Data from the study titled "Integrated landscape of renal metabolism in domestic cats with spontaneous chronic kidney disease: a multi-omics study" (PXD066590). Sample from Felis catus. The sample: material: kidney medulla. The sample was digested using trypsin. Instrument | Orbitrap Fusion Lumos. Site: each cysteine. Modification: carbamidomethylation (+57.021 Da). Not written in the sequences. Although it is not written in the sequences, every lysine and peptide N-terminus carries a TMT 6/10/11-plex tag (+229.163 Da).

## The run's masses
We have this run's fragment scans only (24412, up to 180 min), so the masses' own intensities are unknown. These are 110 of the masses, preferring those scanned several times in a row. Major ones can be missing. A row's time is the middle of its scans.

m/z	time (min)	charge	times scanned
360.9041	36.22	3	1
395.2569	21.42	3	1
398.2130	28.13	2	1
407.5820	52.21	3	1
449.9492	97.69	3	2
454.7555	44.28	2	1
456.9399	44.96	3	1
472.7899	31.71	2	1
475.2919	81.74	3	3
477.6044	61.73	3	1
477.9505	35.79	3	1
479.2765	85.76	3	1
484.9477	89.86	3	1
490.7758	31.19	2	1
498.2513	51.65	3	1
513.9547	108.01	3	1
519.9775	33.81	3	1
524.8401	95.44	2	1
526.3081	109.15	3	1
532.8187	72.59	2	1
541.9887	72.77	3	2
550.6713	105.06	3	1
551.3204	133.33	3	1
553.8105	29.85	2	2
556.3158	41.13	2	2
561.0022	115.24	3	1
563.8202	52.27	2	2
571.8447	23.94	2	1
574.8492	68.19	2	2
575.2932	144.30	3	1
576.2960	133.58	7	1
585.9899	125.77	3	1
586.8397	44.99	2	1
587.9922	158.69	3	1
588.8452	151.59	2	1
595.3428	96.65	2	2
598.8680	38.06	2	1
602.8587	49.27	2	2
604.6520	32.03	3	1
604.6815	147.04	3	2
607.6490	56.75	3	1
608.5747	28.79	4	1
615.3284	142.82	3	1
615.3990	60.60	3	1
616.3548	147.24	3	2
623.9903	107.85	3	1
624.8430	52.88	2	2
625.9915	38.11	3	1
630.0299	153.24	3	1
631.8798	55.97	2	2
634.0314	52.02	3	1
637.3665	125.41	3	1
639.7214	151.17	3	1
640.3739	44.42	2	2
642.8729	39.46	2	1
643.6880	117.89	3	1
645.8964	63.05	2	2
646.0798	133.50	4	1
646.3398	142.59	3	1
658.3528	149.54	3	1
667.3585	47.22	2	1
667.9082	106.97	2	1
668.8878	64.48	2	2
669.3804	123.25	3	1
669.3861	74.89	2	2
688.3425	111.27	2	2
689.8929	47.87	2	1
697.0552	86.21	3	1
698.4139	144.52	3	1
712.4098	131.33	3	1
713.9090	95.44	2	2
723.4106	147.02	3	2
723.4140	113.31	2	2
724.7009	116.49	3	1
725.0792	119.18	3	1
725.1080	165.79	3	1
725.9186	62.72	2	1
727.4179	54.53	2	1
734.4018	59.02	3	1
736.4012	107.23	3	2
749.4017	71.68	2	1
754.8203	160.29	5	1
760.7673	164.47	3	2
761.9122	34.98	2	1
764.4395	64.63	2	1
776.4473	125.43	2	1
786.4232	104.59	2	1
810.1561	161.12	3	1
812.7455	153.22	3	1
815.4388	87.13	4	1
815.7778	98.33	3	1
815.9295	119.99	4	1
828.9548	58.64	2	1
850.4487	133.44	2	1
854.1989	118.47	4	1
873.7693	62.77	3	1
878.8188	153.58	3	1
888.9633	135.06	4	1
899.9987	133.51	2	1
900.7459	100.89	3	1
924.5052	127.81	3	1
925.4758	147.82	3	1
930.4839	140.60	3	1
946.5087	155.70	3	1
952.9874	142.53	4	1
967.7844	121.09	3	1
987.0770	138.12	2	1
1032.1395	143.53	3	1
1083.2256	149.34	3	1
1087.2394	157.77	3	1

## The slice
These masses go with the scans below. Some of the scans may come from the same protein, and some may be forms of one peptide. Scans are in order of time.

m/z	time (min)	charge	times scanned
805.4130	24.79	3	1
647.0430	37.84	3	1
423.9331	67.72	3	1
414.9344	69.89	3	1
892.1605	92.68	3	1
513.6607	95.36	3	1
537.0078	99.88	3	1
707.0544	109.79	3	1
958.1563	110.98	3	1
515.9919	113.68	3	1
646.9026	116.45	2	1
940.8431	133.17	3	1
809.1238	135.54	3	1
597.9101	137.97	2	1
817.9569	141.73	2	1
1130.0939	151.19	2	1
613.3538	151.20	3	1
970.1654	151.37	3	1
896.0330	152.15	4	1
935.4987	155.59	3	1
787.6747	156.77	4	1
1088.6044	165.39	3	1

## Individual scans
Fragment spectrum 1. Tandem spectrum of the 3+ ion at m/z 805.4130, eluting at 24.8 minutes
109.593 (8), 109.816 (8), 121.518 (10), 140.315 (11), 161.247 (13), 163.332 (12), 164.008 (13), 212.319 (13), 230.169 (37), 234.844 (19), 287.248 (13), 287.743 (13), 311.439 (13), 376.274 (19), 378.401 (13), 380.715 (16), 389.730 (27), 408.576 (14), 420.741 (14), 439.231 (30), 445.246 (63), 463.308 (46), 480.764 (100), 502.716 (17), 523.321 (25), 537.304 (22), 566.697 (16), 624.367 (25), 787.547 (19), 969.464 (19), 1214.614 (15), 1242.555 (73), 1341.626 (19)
Peak identities:
y3 +TYR	439.231
y9	969.464
y12 +GSE	1242.555
y13 +V	1341.626
b3 +GHV	523.321
b4 +T	624.367
b6²⁺ +HQ	445.246
b7²⁺ +A	480.764
b8²⁺ +L	537.304
cleaved tag	230.169
Proposed peptide: GHVTHQALVGSEATGVSDTYR
Confidence: 90%
Protein: TLDc domain-containing protein (IFI44, A0ABI7XJS9)

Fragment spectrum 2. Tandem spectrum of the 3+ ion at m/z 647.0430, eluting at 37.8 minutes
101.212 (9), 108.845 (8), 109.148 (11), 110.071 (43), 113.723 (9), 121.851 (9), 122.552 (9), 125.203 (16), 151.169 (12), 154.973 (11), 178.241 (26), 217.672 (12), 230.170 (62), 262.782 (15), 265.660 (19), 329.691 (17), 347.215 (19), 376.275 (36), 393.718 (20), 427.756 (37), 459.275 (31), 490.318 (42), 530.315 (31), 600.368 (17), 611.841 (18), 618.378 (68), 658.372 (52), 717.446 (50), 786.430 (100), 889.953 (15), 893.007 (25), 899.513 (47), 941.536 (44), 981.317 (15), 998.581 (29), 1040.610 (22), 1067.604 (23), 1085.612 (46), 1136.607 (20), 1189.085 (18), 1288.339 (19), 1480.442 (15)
Peak identities:
y1 +K	376.275
y2 +N	490.318
y3 +Q	618.378
y4 +V	717.446
y5²⁺ +H	427.756
y6 +S	941.536
y7 +V	1040.610
b2 +QT	459.275
b3 +A	530.315
b4 +Q	658.372
b5 +Q	786.430
b6 +I	899.513
b7 +V	998.581
b8 +S	1085.612
b9²⁺ +H	611.841
y3-H2O	600.368
b8-H2O	1067.604
imm. H	110.071
cleaved tag	230.170
Proposed peptide: QTAQQIVSHVQNK
Confidence: 99%
Protein: Family with sequence similarity 120A (FAM120A, A0ABI7WZ86)

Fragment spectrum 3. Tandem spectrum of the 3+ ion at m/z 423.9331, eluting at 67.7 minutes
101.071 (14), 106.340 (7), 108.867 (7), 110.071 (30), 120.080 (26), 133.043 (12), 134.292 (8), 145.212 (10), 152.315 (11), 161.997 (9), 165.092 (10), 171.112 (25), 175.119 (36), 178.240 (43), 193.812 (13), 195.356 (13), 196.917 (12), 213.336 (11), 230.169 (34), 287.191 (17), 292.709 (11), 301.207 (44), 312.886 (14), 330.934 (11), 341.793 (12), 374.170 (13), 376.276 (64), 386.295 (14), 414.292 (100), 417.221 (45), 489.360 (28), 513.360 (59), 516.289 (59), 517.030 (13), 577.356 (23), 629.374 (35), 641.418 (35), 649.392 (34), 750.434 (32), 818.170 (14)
Peak identities:
y1 +R	175.119
y3 +NQ	417.221
y4 +V	516.289
y5 +L	629.374
b1 +A	301.207
b2 +I	414.292
b3 +V	513.360
b4 +Q	641.418
a2	386.295
imm. Q	101.071
cleaved tag	230.169
Proposed peptide: AIVQLVNQR
Confidence: 99%
Protein: Platelet-activating factor acetylhydrolase IB subunit alpha1 (SDF2L1, A0ABI7X7S6)

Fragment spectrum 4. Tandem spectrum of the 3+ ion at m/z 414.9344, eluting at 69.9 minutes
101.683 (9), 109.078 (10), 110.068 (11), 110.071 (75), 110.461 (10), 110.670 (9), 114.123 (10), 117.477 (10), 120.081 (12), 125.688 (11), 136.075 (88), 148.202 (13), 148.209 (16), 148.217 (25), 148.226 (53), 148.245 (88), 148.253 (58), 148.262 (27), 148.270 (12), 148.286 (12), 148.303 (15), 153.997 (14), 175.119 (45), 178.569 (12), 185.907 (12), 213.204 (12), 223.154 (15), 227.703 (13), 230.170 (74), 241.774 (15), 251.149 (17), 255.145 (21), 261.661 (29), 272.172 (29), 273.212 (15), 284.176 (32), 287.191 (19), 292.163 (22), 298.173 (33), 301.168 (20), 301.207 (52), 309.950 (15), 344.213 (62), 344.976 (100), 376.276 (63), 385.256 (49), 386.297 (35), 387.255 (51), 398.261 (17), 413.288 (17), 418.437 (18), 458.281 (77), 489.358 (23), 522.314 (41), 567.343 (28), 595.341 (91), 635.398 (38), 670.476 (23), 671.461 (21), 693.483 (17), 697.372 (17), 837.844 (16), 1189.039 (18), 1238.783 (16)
Peak identities:
y1 +R	175.119
y2 +P	272.172
y3 +L	385.256
y4 +H	522.314
y4²⁺	261.661
y5 +L	635.398
b1 +A	301.207
y2-NH3	255.145
a1	273.212
a2	386.297
imm. H	110.071
cleaved tag	230.170
Proposed peptide: ALPPLHLPR
Confidence: 99%
Protein: Vasorin (VASN, A0ABI7WIP7)

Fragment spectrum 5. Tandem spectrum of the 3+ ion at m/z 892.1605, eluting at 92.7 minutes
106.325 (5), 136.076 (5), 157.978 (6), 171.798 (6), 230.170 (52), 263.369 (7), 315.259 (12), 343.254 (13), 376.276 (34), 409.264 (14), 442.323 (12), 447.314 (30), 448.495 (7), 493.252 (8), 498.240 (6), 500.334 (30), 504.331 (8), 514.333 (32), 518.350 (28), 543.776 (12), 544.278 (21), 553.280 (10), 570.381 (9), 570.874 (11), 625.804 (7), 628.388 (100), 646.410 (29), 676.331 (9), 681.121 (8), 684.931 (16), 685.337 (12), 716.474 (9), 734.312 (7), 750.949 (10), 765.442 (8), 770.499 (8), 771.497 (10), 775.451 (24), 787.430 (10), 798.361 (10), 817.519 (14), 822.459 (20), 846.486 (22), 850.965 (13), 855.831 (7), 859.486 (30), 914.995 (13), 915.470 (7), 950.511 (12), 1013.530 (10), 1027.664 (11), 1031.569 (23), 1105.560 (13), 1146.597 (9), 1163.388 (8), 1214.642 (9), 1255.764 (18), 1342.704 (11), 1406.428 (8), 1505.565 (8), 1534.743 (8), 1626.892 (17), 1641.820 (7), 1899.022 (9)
Peak identities:
y1 +K	376.276
y2 +A	447.314
y3 +A	518.350
y4 +Q	646.410
y5 +E	775.451
y6 +A	846.486
y8 +GQ	1031.569
y9 +D	1146.597
y12 +DLC	1534.743
b2 +EK	716.474
b3 +T	817.519
b3²⁺	409.264
b5 +PL	1027.664
b5²⁺	514.333
b6²⁺ +I	570.874
b7 +D	1255.764
b7²⁺	628.388
b8²⁺ +L	684.931
b10²⁺ +CD	822.459
b11²⁺ +G	850.965
b12²⁺ +Q	914.995
b13²⁺ +A	950.511
b10-NH3	1626.892
cleaved tag	230.170
Proposed peptide: EKTPLIDLCDGQAEQAAK
Confidence: 98%
Protein: Family with sequence similarity 120A (FAM120A, A0ABI7WZ86)

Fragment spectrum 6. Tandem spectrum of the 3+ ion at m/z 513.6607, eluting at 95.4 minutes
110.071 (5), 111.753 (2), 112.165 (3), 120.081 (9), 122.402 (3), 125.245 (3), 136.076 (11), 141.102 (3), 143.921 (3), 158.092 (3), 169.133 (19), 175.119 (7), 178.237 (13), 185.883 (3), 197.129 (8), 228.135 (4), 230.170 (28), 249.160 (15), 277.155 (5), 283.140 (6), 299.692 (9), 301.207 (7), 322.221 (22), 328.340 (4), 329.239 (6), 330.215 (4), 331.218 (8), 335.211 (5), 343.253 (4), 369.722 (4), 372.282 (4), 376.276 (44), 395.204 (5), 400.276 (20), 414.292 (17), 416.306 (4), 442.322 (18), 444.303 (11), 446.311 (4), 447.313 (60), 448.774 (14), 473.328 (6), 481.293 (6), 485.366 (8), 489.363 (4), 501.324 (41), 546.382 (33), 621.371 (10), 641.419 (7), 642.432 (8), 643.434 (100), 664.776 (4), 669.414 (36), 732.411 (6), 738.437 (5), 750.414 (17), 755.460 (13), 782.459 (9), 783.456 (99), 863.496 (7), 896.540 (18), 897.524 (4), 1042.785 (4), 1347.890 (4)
Peak identities:
y1 +K	376.276
y2 +A	447.313
y3 +V	546.382
y4 +P	643.434
y4²⁺	322.221
b1 +T	331.218
b2 +L	444.303
b3 +G	501.324
b5 +PA	669.414
b6 +N	783.456
b7 +L	896.540
a2	416.306
a3	473.328
a5	641.419
a6	755.460
int(PV-CO)	169.133
int(PV)	197.129
int(NL)	228.135
int(PAN)	283.140
cleaved tag	230.170
Proposed peptide: TLGPANLPVAK
Confidence: 99%
Protein: Angiotensin-converting enzyme (ACE, A0ABI7Z7Y4)

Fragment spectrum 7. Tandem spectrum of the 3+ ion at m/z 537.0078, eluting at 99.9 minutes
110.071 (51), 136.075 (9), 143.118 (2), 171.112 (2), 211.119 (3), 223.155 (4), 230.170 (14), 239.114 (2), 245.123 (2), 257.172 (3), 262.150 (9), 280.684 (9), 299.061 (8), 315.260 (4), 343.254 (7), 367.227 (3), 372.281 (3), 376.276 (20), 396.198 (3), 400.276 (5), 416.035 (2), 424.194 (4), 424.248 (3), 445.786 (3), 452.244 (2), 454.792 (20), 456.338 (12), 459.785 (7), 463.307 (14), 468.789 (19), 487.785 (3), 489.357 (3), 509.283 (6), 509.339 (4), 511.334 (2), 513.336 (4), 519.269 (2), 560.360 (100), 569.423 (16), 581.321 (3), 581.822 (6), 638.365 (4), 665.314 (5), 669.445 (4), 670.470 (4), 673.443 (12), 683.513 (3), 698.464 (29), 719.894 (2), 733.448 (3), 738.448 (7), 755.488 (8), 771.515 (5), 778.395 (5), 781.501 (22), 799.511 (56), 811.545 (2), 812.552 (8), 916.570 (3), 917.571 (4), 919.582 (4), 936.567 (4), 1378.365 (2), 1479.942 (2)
Peak identities:
y1 +K	376.276
y2 +S	463.307
y3 +P	560.360
y3²⁺	280.684
y4 +L	673.443
b1 +L	343.254
b2 +L	456.338
b3 +L	569.423
b4 +E	698.464
b5 +T	799.511
b6 +H	936.567
b6²⁺	468.789
y2-H2O²⁺	223.155
b5-H2O	781.501
b6-H2O²⁺	459.785
a1	315.260
a4	670.470
a5	771.515
int(TH-CO)	211.119
int(TH)	239.114
imm. H	110.071
cleaved tag	230.170
Proposed peptide: LLLETHLPSK
Confidence: 99%
Protein: Nucleolar protein 56 (NOP56, A0ABI7Z0S6)

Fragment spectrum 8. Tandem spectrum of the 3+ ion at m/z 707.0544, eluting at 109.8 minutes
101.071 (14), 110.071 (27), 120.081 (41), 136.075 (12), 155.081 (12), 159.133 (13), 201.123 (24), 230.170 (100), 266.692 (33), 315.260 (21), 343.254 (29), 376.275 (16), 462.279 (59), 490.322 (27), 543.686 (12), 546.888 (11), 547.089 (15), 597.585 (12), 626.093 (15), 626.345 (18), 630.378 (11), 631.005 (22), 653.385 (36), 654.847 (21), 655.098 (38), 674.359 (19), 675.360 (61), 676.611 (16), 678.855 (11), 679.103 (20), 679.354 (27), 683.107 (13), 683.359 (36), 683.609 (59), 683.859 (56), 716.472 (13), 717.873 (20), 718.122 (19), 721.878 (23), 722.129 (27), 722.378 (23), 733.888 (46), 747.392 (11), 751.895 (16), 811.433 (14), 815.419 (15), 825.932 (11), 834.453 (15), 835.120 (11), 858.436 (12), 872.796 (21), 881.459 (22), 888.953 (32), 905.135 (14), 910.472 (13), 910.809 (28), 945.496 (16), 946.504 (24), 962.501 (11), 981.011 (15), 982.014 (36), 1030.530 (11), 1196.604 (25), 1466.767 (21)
Peak identities:
y1 +K	376.275
y2²⁺ +R	266.692
y5²⁺ +IYD	462.279
y10	1466.767
y10²⁺	733.888
y11²⁺ +Y	815.419
y12²⁺ +F	888.953
b1 +I	343.254
b2 +F	490.322
b3 +Y	653.385
b8	1196.604
y3-NH3	630.378
a1	315.260
imm. F	120.081
imm. Y	136.075
cleaved tag	230.170
Proposed peptide: IFYPETTDIYDRK
Confidence: 99%
Protein: IQ motif containing GTPase activating protein 1 (IQGAP1, A0ABI7Y4J9)

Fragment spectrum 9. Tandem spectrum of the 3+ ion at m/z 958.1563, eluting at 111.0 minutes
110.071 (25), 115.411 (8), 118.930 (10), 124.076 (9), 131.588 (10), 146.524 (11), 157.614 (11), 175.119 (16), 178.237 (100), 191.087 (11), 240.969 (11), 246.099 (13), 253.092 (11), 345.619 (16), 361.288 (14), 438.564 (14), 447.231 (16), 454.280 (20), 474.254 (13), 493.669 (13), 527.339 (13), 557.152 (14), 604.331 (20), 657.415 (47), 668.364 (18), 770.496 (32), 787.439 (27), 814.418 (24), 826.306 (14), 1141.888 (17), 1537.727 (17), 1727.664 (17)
Peak identities:
y1 +R	175.119
y4 +GSQ	447.231
y7 +NII	787.439
y13	1537.727
b5	657.415
b6 +L	770.496
b7²⁺ +H	454.280
b10²⁺ +DQG	604.331
b11²⁺ +Q	668.364
b13²⁺ +YE	814.418
int(HD)	253.092
imm. H	110.071
Proposed peptide: ISGVALHDQGQYECQAVNIIGSQR
Confidence: 90%
Protein: Peroxidasin (PXDN, A0ABI7VQP0)

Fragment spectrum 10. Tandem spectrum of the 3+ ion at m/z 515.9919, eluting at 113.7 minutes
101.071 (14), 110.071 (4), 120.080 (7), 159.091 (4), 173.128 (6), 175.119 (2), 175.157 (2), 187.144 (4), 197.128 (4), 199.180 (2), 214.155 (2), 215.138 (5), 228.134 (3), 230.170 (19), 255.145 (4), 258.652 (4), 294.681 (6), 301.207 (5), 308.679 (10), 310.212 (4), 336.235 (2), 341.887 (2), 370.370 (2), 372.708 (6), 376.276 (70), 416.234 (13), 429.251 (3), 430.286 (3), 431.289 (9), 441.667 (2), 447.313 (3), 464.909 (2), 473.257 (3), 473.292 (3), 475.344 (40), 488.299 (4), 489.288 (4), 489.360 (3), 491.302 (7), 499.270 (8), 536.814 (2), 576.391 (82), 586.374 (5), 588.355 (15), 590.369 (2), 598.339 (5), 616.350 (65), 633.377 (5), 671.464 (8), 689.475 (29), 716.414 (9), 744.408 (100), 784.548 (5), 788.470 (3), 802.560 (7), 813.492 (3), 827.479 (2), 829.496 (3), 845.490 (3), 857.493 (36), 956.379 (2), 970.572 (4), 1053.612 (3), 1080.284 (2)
Peak identities:
y1 +K	376.276
y2 +V	475.344
y3 +T	576.391
y4 +L	689.475
y5 +L	802.560
b1 +A	301.207
b2 +D	416.234
b4 +TV	616.350
b5 +Q	744.408
b6 +L	857.493
b7 +L	970.572
y4-H2O	671.464
y4-H2O²⁺	336.235
y5-H2O	784.548
b3-H2O	499.270
b4-H2O	598.339
b8-H2O	1053.612
a3	489.288
a4	588.355
a5	716.414
a6	829.496
int(LT-CO)	187.144
int(LT-H2O)	197.128
int(LT)	215.138
int(VQ)	228.134
imm. Q	101.071
cleaved tag	230.170
Proposed peptide: ADTVQLLTVK
Confidence: 99%
Protein: A kinase-anchoring proteins AKAP-5 and AKAP-12 calmodulin (CaM)-binding domain-containing protein (AKAP12, A0ABI7Y1Y1)

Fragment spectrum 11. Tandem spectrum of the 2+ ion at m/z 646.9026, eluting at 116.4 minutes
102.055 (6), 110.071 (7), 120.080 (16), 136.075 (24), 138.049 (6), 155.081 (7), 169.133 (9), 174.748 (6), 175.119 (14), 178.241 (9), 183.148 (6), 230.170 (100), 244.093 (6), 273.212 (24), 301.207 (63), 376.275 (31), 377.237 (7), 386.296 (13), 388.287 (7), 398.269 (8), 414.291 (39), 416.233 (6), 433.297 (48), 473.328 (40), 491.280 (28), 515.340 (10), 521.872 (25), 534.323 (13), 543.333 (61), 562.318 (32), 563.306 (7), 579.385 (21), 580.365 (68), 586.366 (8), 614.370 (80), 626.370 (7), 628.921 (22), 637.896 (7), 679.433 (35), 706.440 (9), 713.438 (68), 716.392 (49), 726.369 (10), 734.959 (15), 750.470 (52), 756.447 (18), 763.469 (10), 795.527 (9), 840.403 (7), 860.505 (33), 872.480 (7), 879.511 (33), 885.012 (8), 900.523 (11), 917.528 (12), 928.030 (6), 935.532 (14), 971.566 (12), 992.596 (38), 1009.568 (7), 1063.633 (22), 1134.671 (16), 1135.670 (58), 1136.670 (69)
Peak identities:
y1 +K	376.275
y2 +G	433.297
y3 +F	580.365
y4 +V	679.433
y5 +A	750.470
y6 +E	879.511
y7 +L	992.596
b1 +A	301.207
b2 +L	414.291
b3 +E	543.333
b4 +A	614.370
b5 +V	713.438
b6 +F	860.505
b7 +G	917.528
a1	273.212
a2	386.296
a3	515.340
prec-H2O²⁺	637.896
imm. E	102.055
imm. F	120.080
cleaved tag	230.170
Proposed peptide: ALEAVFGK
Confidence: 99%
Protein: RRM domain-containing protein (A0ABI7WIZ7)
Another precursor seems to contribute: GEFYNEASNLQVAIR (3+), giving y1 175.119, b2 416.233, y5 586.366, b4 726.369, b5 840.403, y8 900.523, y9 971.566

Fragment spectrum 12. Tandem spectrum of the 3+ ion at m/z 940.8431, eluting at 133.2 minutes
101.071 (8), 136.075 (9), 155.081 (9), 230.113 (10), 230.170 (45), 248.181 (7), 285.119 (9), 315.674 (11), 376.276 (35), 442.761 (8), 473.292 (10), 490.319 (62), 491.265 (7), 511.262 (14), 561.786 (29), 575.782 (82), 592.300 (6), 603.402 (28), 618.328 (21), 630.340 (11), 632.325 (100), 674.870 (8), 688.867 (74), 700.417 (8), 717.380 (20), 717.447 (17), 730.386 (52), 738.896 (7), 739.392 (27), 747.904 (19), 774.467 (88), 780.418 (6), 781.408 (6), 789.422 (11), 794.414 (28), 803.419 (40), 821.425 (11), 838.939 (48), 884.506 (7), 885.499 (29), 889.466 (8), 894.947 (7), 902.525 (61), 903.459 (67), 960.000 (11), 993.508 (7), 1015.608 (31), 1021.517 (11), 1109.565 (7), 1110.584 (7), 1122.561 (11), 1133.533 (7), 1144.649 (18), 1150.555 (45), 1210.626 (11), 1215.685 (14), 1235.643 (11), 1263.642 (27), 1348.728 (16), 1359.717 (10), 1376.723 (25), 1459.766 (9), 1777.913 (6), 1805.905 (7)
Peak identities:
y1 +K	376.276
y2 +N	490.319
y3 +I	603.402
y4 +N	717.447
y5 +G	774.467
y6 +Q	902.525
y7 +I	1015.608
y8 +E	1144.649
y9 +A	1215.685
b3 +ERD	630.340
b3²⁺	315.674
b6 +VYE	1021.517
b6²⁺	511.262
b7 +E	1150.555
b7²⁺	575.782
b8 +L	1263.642
b8²⁺	632.325
b9 +L	1376.723
b9²⁺	688.867
b10²⁺ +T	739.392
b11²⁺ +Q	803.419
b12²⁺ +A	838.939
b13 +E	1805.905
b13²⁺	903.459
b14²⁺ +I	960.000
b17²⁺ +QGN	1109.565
y2-NH3	473.292
y4-NH3	700.417
y6-NH3	885.499
b7-NH3	1133.533
b10-H2O	1459.766
b10-H2O²⁺	730.386
b11-H2O²⁺	794.414
b13-NH3²⁺	894.947
a7	1122.561
a8	1235.643
a9	1348.728
a13	1777.913
int(TQ)	230.113
imm. Q	101.071
imm. Y	136.075
cleaved tag	230.170
Proposed peptide: ERDVYEELLTQAEIQGNINK
Confidence: 98%
Protein: IQ motif containing GTPase activating protein 1 (IQGAP1, A0ABI7Y4J9)

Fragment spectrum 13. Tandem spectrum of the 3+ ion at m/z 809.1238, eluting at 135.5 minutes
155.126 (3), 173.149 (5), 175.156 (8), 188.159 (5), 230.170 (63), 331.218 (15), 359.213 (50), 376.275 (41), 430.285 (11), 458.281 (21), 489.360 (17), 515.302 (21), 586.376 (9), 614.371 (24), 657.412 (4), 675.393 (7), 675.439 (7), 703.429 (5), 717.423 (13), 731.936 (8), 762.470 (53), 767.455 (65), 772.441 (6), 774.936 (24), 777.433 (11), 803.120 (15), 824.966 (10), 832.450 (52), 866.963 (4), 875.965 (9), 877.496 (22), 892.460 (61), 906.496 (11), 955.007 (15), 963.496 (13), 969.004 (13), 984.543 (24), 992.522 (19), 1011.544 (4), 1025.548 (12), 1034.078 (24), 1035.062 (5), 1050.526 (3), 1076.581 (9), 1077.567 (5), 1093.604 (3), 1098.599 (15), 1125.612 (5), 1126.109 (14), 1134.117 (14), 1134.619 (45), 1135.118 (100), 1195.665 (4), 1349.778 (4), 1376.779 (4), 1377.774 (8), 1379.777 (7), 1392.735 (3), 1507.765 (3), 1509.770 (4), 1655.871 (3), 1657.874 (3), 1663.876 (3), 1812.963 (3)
Peak identities:
y1 +K	376.275
y2 +L	489.360
y3 +W	675.439
y4 +S	762.470
y5 +D	877.496
y6 +D	992.522
y7 +K	1349.778
y7²⁺	675.393
y8²⁺ +L	731.936
y9²⁺ +A	767.455
y10²⁺ +D	824.966
y11²⁺ +Y	906.496
y13²⁺ +GV	984.543
y14²⁺ +V	1034.078
b1 +E	359.213
b2 +V	458.281
b3 +G	515.302
b4 +V	614.371
b5 +Y	777.433
b6 +D	892.460
b7 +A	963.496
b8 +L	1076.581
b9²⁺ +K	717.423
b10²⁺ +D	774.936
b11²⁺ +D	832.450
b12²⁺ +S	875.965
b13²⁺ +W	969.004
b14²⁺ +L	1025.548
b12-H2O²⁺	866.963
a1	331.218
a2	430.285
a4	586.376
prec-H2O³⁺	803.120
int(DALK)	657.412
cleaved tag	230.170
Proposed peptide: EVGVYDALKDDSWLK
Confidence: 99%
Protein: Malate dehydrogenase, cytoplasmic (MDH1, Q7YRU4)

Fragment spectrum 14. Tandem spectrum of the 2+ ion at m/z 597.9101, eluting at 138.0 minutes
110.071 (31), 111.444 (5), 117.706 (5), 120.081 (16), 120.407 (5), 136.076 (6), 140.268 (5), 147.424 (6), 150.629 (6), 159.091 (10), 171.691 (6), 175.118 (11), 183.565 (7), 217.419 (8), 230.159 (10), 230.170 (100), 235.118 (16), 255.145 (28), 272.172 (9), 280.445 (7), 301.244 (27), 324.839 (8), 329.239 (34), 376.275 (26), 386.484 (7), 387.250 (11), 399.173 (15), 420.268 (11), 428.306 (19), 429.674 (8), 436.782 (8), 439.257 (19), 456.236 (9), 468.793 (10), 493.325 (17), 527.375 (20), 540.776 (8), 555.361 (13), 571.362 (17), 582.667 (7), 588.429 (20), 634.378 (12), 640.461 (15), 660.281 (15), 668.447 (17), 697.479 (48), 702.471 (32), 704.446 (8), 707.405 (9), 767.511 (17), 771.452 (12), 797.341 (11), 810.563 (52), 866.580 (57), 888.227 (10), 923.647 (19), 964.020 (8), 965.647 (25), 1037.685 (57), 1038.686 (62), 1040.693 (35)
Peak identities:
y1 +R	175.118
y2 +P	272.172
y5 +GLL	555.361
y6 +L	668.447
y7 +V	767.511
y8 +V	866.580
b1 +V	329.239
b2 +V	428.306
b3 +V	527.375
b4 +L	640.461
b5 +G	697.479
b6 +L	810.563
b7 +L	923.647
y2-NH3	255.145
a1	301.244
cleaved tag	230.170
Proposed peptide: VVVLGLLPR
Confidence: 99%
Protein: Platelet-activating factor acetylhydrolase IB subunit alpha1 (SDF2L1, A0ABI7X7S6)

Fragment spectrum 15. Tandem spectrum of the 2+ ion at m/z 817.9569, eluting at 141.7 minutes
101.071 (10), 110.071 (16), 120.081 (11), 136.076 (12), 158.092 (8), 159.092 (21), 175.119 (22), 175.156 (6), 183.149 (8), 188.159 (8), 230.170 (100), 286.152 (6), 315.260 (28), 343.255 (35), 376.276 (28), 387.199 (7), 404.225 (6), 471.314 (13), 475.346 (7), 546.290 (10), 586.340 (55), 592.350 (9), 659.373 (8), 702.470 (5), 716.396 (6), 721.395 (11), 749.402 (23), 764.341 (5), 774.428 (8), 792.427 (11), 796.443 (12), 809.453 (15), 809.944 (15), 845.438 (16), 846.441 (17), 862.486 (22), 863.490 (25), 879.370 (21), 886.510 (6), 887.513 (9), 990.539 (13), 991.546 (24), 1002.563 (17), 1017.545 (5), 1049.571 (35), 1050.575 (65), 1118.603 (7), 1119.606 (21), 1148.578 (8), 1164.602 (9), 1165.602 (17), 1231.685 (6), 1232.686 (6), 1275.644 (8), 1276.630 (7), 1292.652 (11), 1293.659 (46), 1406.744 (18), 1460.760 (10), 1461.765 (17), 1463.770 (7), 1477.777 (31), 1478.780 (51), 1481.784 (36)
Peak identities:
y1 +R	175.119
y4 +TGA	404.225
y8	886.510
y9 +Y	1049.571
y10 +D	1164.602
y11 +Q	1292.652
b1 +I	343.255
b2 +Q	471.314
b3 +D	586.340
b4 +Y	749.402
b5 +L	862.486
b6 +Q	990.539
b7 +Q	1118.603
b8 +L	1231.685
y1-NH3	158.092
y3-NH3	286.152
y4-NH3	387.199
a1	315.260
imm. Q	101.071
imm. Y	136.076
cleaved tag	230.170
b8 iso1	1232.686
Proposed peptide: IQDYLQQLTGAR
Confidence: 99%
Protein: Glutaredoxin-1 (GLRX, A0ABI7WSP4)

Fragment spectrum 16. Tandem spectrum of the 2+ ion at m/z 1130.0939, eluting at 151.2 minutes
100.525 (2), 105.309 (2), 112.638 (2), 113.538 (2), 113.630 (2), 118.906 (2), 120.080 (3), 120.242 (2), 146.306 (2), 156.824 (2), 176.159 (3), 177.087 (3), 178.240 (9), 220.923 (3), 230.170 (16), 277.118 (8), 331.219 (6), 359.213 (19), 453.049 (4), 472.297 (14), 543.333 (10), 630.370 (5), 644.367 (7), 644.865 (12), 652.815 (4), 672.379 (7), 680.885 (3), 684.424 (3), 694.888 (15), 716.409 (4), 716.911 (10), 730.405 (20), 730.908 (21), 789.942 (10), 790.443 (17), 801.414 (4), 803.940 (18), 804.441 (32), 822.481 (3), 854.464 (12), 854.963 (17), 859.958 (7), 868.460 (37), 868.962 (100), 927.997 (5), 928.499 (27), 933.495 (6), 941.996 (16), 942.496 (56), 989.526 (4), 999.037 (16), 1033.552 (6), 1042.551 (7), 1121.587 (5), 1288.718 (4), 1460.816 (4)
Peak identities:
y2 +SA	177.087
b1 +E	359.213
b2 +L	472.297
b3 +A	543.333
b4 +E	672.379
b5 +E	801.414
b8²⁺ +KET	694.888
b9²⁺ +A	730.405
b10²⁺ +F	803.940
b11²⁺ +E	868.460
b12²⁺ +F	941.996
b13-H2O²⁺	989.526
a1	331.219
prec-NH3²⁺	1121.587
imm. F	120.080
cleaved tag	230.170
b9²⁺ iso1	730.908
b10²⁺ iso1	804.441
Proposed peptide: ELAEEKETAFEFLSSA
Confidence: 99%
Protein: Malate dehydrogenase, cytoplasmic (MDH1, Q7YRU4)

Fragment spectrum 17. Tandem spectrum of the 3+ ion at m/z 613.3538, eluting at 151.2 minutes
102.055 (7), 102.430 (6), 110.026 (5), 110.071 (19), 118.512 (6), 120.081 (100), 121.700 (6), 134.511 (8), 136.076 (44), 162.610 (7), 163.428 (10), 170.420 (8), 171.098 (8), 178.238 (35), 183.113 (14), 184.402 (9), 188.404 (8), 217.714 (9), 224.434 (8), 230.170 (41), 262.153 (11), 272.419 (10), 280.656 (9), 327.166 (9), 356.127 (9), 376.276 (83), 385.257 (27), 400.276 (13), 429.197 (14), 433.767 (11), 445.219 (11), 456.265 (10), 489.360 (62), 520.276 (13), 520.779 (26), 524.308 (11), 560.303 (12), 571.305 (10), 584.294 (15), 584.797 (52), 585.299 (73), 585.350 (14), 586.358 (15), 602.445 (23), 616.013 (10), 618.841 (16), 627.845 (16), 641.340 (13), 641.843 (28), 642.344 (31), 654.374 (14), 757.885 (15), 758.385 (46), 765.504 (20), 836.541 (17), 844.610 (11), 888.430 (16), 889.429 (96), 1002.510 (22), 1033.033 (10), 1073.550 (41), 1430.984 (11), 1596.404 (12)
Peak identities:
y1 +K	376.276
y2 +L	489.360
y3 +I	602.445
y4 +Y	765.504
y5 +A	836.541
b2 +GL	400.276
b3 +C	560.303
b6 +VDD	889.429
b7 +I	1002.510
b8 +A	1073.550
imm. Y	136.076
cleaved tag	230.170
Proposed peptide: GLCVDDIAYILK
Confidence: 99%
Protein: TLDc domain-containing protein (IFI44, A0ABI7XJS9)

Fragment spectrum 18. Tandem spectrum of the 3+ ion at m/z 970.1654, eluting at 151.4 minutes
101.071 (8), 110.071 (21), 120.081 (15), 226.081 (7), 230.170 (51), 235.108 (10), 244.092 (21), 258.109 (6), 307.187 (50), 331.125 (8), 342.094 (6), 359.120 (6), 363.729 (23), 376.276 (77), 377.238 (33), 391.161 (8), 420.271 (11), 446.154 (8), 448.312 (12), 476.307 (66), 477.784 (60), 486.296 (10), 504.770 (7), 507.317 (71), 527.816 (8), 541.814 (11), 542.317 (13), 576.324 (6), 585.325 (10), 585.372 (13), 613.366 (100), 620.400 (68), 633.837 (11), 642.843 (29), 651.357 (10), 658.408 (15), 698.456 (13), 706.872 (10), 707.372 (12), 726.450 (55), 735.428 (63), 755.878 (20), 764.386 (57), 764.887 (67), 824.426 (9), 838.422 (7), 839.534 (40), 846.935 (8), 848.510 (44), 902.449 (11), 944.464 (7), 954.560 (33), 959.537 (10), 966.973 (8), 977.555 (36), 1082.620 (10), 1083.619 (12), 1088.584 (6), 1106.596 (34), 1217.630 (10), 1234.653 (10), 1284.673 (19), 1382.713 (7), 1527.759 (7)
Peak identities:
y1 +K	376.276
y2 +M	507.317
y3 +L	620.400
y4 +D	735.428
y5 +L	848.510
y6 +E	977.555
y7 +E	1106.596
y8 +Q	1234.653
b1 +F	377.238
b2 +V	476.307
b3 +H	613.366
b3²⁺	307.187
b4 +L	726.450
b4²⁺	363.729
b5 +L	839.534
b5²⁺	420.271
b6 +D	954.560
b6²⁺	477.784
b7 +Q	1082.620
b7²⁺	541.814
b8²⁺ +S	585.325
b9 +D	1284.673
b9²⁺	642.843
b10²⁺ +Q	706.872
b11 +D	1527.759
b11²⁺	764.386
y6-H2O	959.537
y7-H2O	1088.584
y8-NH3	1217.630
b8-H2O²⁺	576.324
b9-H2O²⁺	633.837
b11-NH3²⁺	755.878
a2	448.312
a3	585.372
a4	698.456
int(DQ)	244.092
int(QE)	258.109
int(DQS)	331.125
int(DQD)	359.120
int(QDF)	391.161
int(DQSD)	446.154
imm. Q	101.071
imm. H	110.071
imm. F	120.081
cleaved tag	230.170
b7²⁺ iso1	542.317
b10²⁺ iso1	707.372
b11²⁺ iso1	764.887
b7 iso1	1083.619
Proposed peptide: FVHLLDQSDQDFQEELDLMK
Confidence: 99%
Protein: IQ motif containing GTPase activating protein 1 (IQGAP1, A0ABI7Y4J9)

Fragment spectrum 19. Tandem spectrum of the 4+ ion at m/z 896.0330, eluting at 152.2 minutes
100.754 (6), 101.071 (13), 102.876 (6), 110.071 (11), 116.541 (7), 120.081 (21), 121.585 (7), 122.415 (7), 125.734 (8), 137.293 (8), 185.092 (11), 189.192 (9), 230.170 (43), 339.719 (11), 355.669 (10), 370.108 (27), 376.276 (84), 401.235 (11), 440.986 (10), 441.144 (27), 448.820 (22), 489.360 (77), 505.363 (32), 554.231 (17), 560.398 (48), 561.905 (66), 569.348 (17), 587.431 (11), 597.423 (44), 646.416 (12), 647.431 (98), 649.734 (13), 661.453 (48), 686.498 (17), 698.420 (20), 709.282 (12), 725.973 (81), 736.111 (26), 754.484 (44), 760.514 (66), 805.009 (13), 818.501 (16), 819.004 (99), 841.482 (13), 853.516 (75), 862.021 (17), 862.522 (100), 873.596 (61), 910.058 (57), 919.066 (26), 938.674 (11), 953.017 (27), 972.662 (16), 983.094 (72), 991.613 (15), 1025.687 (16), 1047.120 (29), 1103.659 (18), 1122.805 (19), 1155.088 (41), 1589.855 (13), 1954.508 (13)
Peak identities:
y1 +K	376.276
y2 +L	489.360
y3 +A	560.398
y4 +S	647.431
y5 +I	760.514
y6 +I	873.596
y7 +V	972.662
b1 +K	587.431
b2 +V	686.498
b4²⁺ +PI	448.820
b5²⁺ +L	505.363
b6 +L	1122.805
b6²⁺	561.905
b7²⁺ +A	597.423
b8²⁺ +Q	661.453
b9²⁺ +E	725.973
b10²⁺ +G	754.484
b11²⁺ +E	819.004
b12²⁺ +S	862.522
b13²⁺ +L	919.066
b14²⁺ +Q	983.094
b15²⁺ +Q	1047.120
b16²⁺ +L	1103.659
b12-H2O²⁺	853.516
b13-H2O²⁺	910.058
imm. Q	101.071
cleaved tag	230.170
Proposed peptide: KVPILLAQEGESLQQLNDSSVIISALK
Confidence: 99%
Protein: Prostaglandin E synthase 2 (PTGES2, A0ABI7YMH3)

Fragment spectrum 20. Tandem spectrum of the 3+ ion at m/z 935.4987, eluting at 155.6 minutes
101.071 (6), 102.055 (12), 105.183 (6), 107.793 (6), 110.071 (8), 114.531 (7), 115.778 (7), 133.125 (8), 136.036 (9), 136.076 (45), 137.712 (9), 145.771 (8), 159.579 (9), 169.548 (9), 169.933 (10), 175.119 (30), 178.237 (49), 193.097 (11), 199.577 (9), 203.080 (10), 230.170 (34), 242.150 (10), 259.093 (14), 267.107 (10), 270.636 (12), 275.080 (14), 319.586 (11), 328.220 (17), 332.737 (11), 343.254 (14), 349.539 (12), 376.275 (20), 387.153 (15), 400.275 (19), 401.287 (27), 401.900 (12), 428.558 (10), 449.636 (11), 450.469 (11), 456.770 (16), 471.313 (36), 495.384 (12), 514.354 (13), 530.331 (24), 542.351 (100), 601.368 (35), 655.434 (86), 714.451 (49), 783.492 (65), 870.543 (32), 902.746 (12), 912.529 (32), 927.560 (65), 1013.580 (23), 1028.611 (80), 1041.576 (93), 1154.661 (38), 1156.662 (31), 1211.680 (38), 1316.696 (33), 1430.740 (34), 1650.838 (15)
Peak identities:
y1 +R	175.119
y3 +IL	401.287
y4 +E	530.331
y5 +A	601.368
y6 +I	714.451
y8 +GV	870.543
y9 +G	927.560
y10 +T	1028.611
y11 +Q	1156.662
y12 +C	1316.696
y13 +N	1430.740
y15 +GY	1650.838
b1 +I	343.254
b2 +G	400.275
b3 +A	471.313
b4 +A	542.351
b5 +I	655.434
b6 +Q	783.492
b7 +E	912.529
b8 +E	1041.576
b9 +L	1154.661
b10 +G	1211.680
a4	514.354
a8	1013.580
int(IQ)	242.150
int(EE)	259.093
int(NC)	275.080
int(QEE)	387.153
imm. Q	101.071
imm. E	102.055
imm. Y	136.076
cleaved tag	230.170
Proposed peptide: IGAAIQEELGYNCQTGGVIAEILR
Confidence: 99%
Protein: Nucleolar protein 56 (NOP56, A0ABI7Z0S6)

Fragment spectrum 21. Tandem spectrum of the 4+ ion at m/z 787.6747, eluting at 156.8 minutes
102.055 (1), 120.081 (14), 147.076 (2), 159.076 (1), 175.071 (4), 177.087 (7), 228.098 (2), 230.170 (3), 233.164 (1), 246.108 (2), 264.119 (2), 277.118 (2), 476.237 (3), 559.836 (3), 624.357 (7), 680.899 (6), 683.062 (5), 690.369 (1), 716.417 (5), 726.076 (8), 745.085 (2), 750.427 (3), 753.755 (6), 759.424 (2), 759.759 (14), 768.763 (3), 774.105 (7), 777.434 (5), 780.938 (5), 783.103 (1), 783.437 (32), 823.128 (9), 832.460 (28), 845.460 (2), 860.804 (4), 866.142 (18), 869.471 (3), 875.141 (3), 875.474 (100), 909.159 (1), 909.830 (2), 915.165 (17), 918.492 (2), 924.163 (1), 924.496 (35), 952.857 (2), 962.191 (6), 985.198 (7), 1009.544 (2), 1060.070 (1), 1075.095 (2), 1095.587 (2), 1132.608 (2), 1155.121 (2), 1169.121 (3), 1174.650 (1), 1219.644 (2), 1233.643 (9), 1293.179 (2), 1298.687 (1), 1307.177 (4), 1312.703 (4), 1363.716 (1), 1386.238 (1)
Relative to scan 16, the neutral mass is about 888.50 Da heavier. Shared peaks include that scan's y2. Shifted by that mass, divided by the ion's charge: that scan's b9²⁺ to 1174.650 (b15²⁺ here), b11²⁺ to 1312.703 (b17²⁺ here), b12²⁺ to 1386.238 (b18²⁺ here).
Peak identities:
y2 +SA	177.087
y3 +S	264.119
b2 +MD	476.237
b4 +LT	690.369
b6²⁺ +AK	559.836
b7²⁺ +E	624.357
b8²⁺ +L	680.899
b9²⁺ +A	716.417
b10²⁺ +E	780.938
b11²⁺ +E	845.460
b12³⁺ +K	683.062
b13³⁺ +E	726.076
b14³⁺ +T	759.759
b15²⁺ +A	1174.650
b15³⁺	783.437
b16³⁺ +F	832.460
b17²⁺ +E	1312.703
b17³⁺	875.474
b18²⁺ +F	1386.238
b18³⁺	924.496
b19³⁺ +L	962.191
y2-H2O	159.076
y3-H2O	246.108
int(SS-CO)	147.076
int(SS)	175.071
int(FE)	277.118
imm. E	102.055
imm. F	120.081
cleaved tag	230.170
Proposed peptide: MDLTAKELAEEKETAFEFLSSA
Confidence: 99%
Protein: Malate dehydrogenase, cytoplasmic (MDH1, Q7YRU4)

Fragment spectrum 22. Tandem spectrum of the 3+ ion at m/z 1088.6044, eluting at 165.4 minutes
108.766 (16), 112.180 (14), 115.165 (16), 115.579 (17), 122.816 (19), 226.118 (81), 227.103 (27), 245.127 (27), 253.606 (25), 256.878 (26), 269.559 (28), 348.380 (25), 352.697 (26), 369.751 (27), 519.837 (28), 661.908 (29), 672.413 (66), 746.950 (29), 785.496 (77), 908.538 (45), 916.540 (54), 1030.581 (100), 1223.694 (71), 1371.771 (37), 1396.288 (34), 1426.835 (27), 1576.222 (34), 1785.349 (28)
Peak identities:
y6	908.538
y9 +PFA	1223.694
b4	672.413
b5 +L	785.496
b6 +M	916.540
b7 +N	1030.581
Proposed peptide: TVLELMNPEAQLPQVFPFAAGLYQK at M+1
Confidence: 90%
Protein: IQ motif containing GTPase activating protein 1 (IQGAP1, A0ABI7Y4J9)

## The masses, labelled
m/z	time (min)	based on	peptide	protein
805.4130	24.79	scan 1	GHVTHQALVGSEATGVSDTYR	IFI44
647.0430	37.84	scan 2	QTAQQIVSHVQNK	FAM120A
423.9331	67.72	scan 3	AIVQLVNQR	SDF2L1
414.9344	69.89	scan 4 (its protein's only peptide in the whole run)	ALPPLHLPR	VASN (rests on one peptide)
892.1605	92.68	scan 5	EKTPLIDLCDGQAEQAAK	FAM120A
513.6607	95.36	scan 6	TLGPANLPVAK	ACE
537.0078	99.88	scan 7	LLLETHLPSK	NOP56
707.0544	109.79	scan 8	IFYPETTDIYDRK	IQGAP1
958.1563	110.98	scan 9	ISGVALHDQGQYECQAVNIIGSQR	PXDN
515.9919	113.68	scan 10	ADTVQLLTVK	AKAP12
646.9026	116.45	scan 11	ALEAVFGK	RRM domain-containing protein (A0ABI7WIZ7)
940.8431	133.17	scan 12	ERDVYEELLTQAEIQGNINK	IQGAP1
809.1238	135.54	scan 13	EVGVYDALKDDSWLK	MDH1
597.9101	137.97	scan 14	VVVLGLLPR	SDF2L1
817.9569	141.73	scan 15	IQDYLQQLTGAR	GLRX
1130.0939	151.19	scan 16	ELAEEKETAFEFLSSA	MDH1
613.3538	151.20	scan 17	GLCVDDIAYILK	IFI44
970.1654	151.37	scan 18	FVHLLDQSDQDFQEELDLMK	IQGAP1
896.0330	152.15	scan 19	KVPILLAQEGESLQQLNDSSVIISALK	PTGES2
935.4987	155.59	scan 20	IGAAIQEELGYNCQTGGVIAEILR	NOP56
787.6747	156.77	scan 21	MDLTAKELAEEKETAFEFLSSA	MDH1
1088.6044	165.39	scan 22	TVLELMNPEAQLPQVFPFAAGLYQK at M+1	IQGAP1

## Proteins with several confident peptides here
- Scans 1 and 17: 2 peptides of TLDc domain-containing protein (IFI44, A0ABI7XJS9). These scans cover residues 211-231 and 260-271 of its 433 residues.
- Scans 2 and 5: 2 peptides of Family with sequence similarity 120A (FAM120A, A0ABI7WZ86). These scans cover residues 117-129 and 814-831 of its 1069 residues.
- Scans 3 and 14: 2 peptides of Platelet-activating factor acetylhydrolase IB subunit alpha1 (SDF2L1, A0ABI7X7S6). These scans cover residues 182-190 and 196-204 of its 294 residues.
- Scans 7 and 20: 2 peptides of Nucleolar protein 56 (NOP56, A0ABI7Z0S6). These scans cover residues 78-87 and 100-123 of its 597 residues.
- Scans 8, 12, 18 and 22: 4 peptides of IQ motif containing GTPase activating protein 1 (IQGAP1, A0ABI7Y4J9). These scans cover residues 131-143, 283-302, 407-431 and 872-891 of its 1657 residues.
- Scans 13, 16 and 21: 3 peptides of Malate dehydrogenase, cytoplasmic (MDH1, Q7YRU4). These scans cover residues 206-220 and 313-334 of its 334 residues.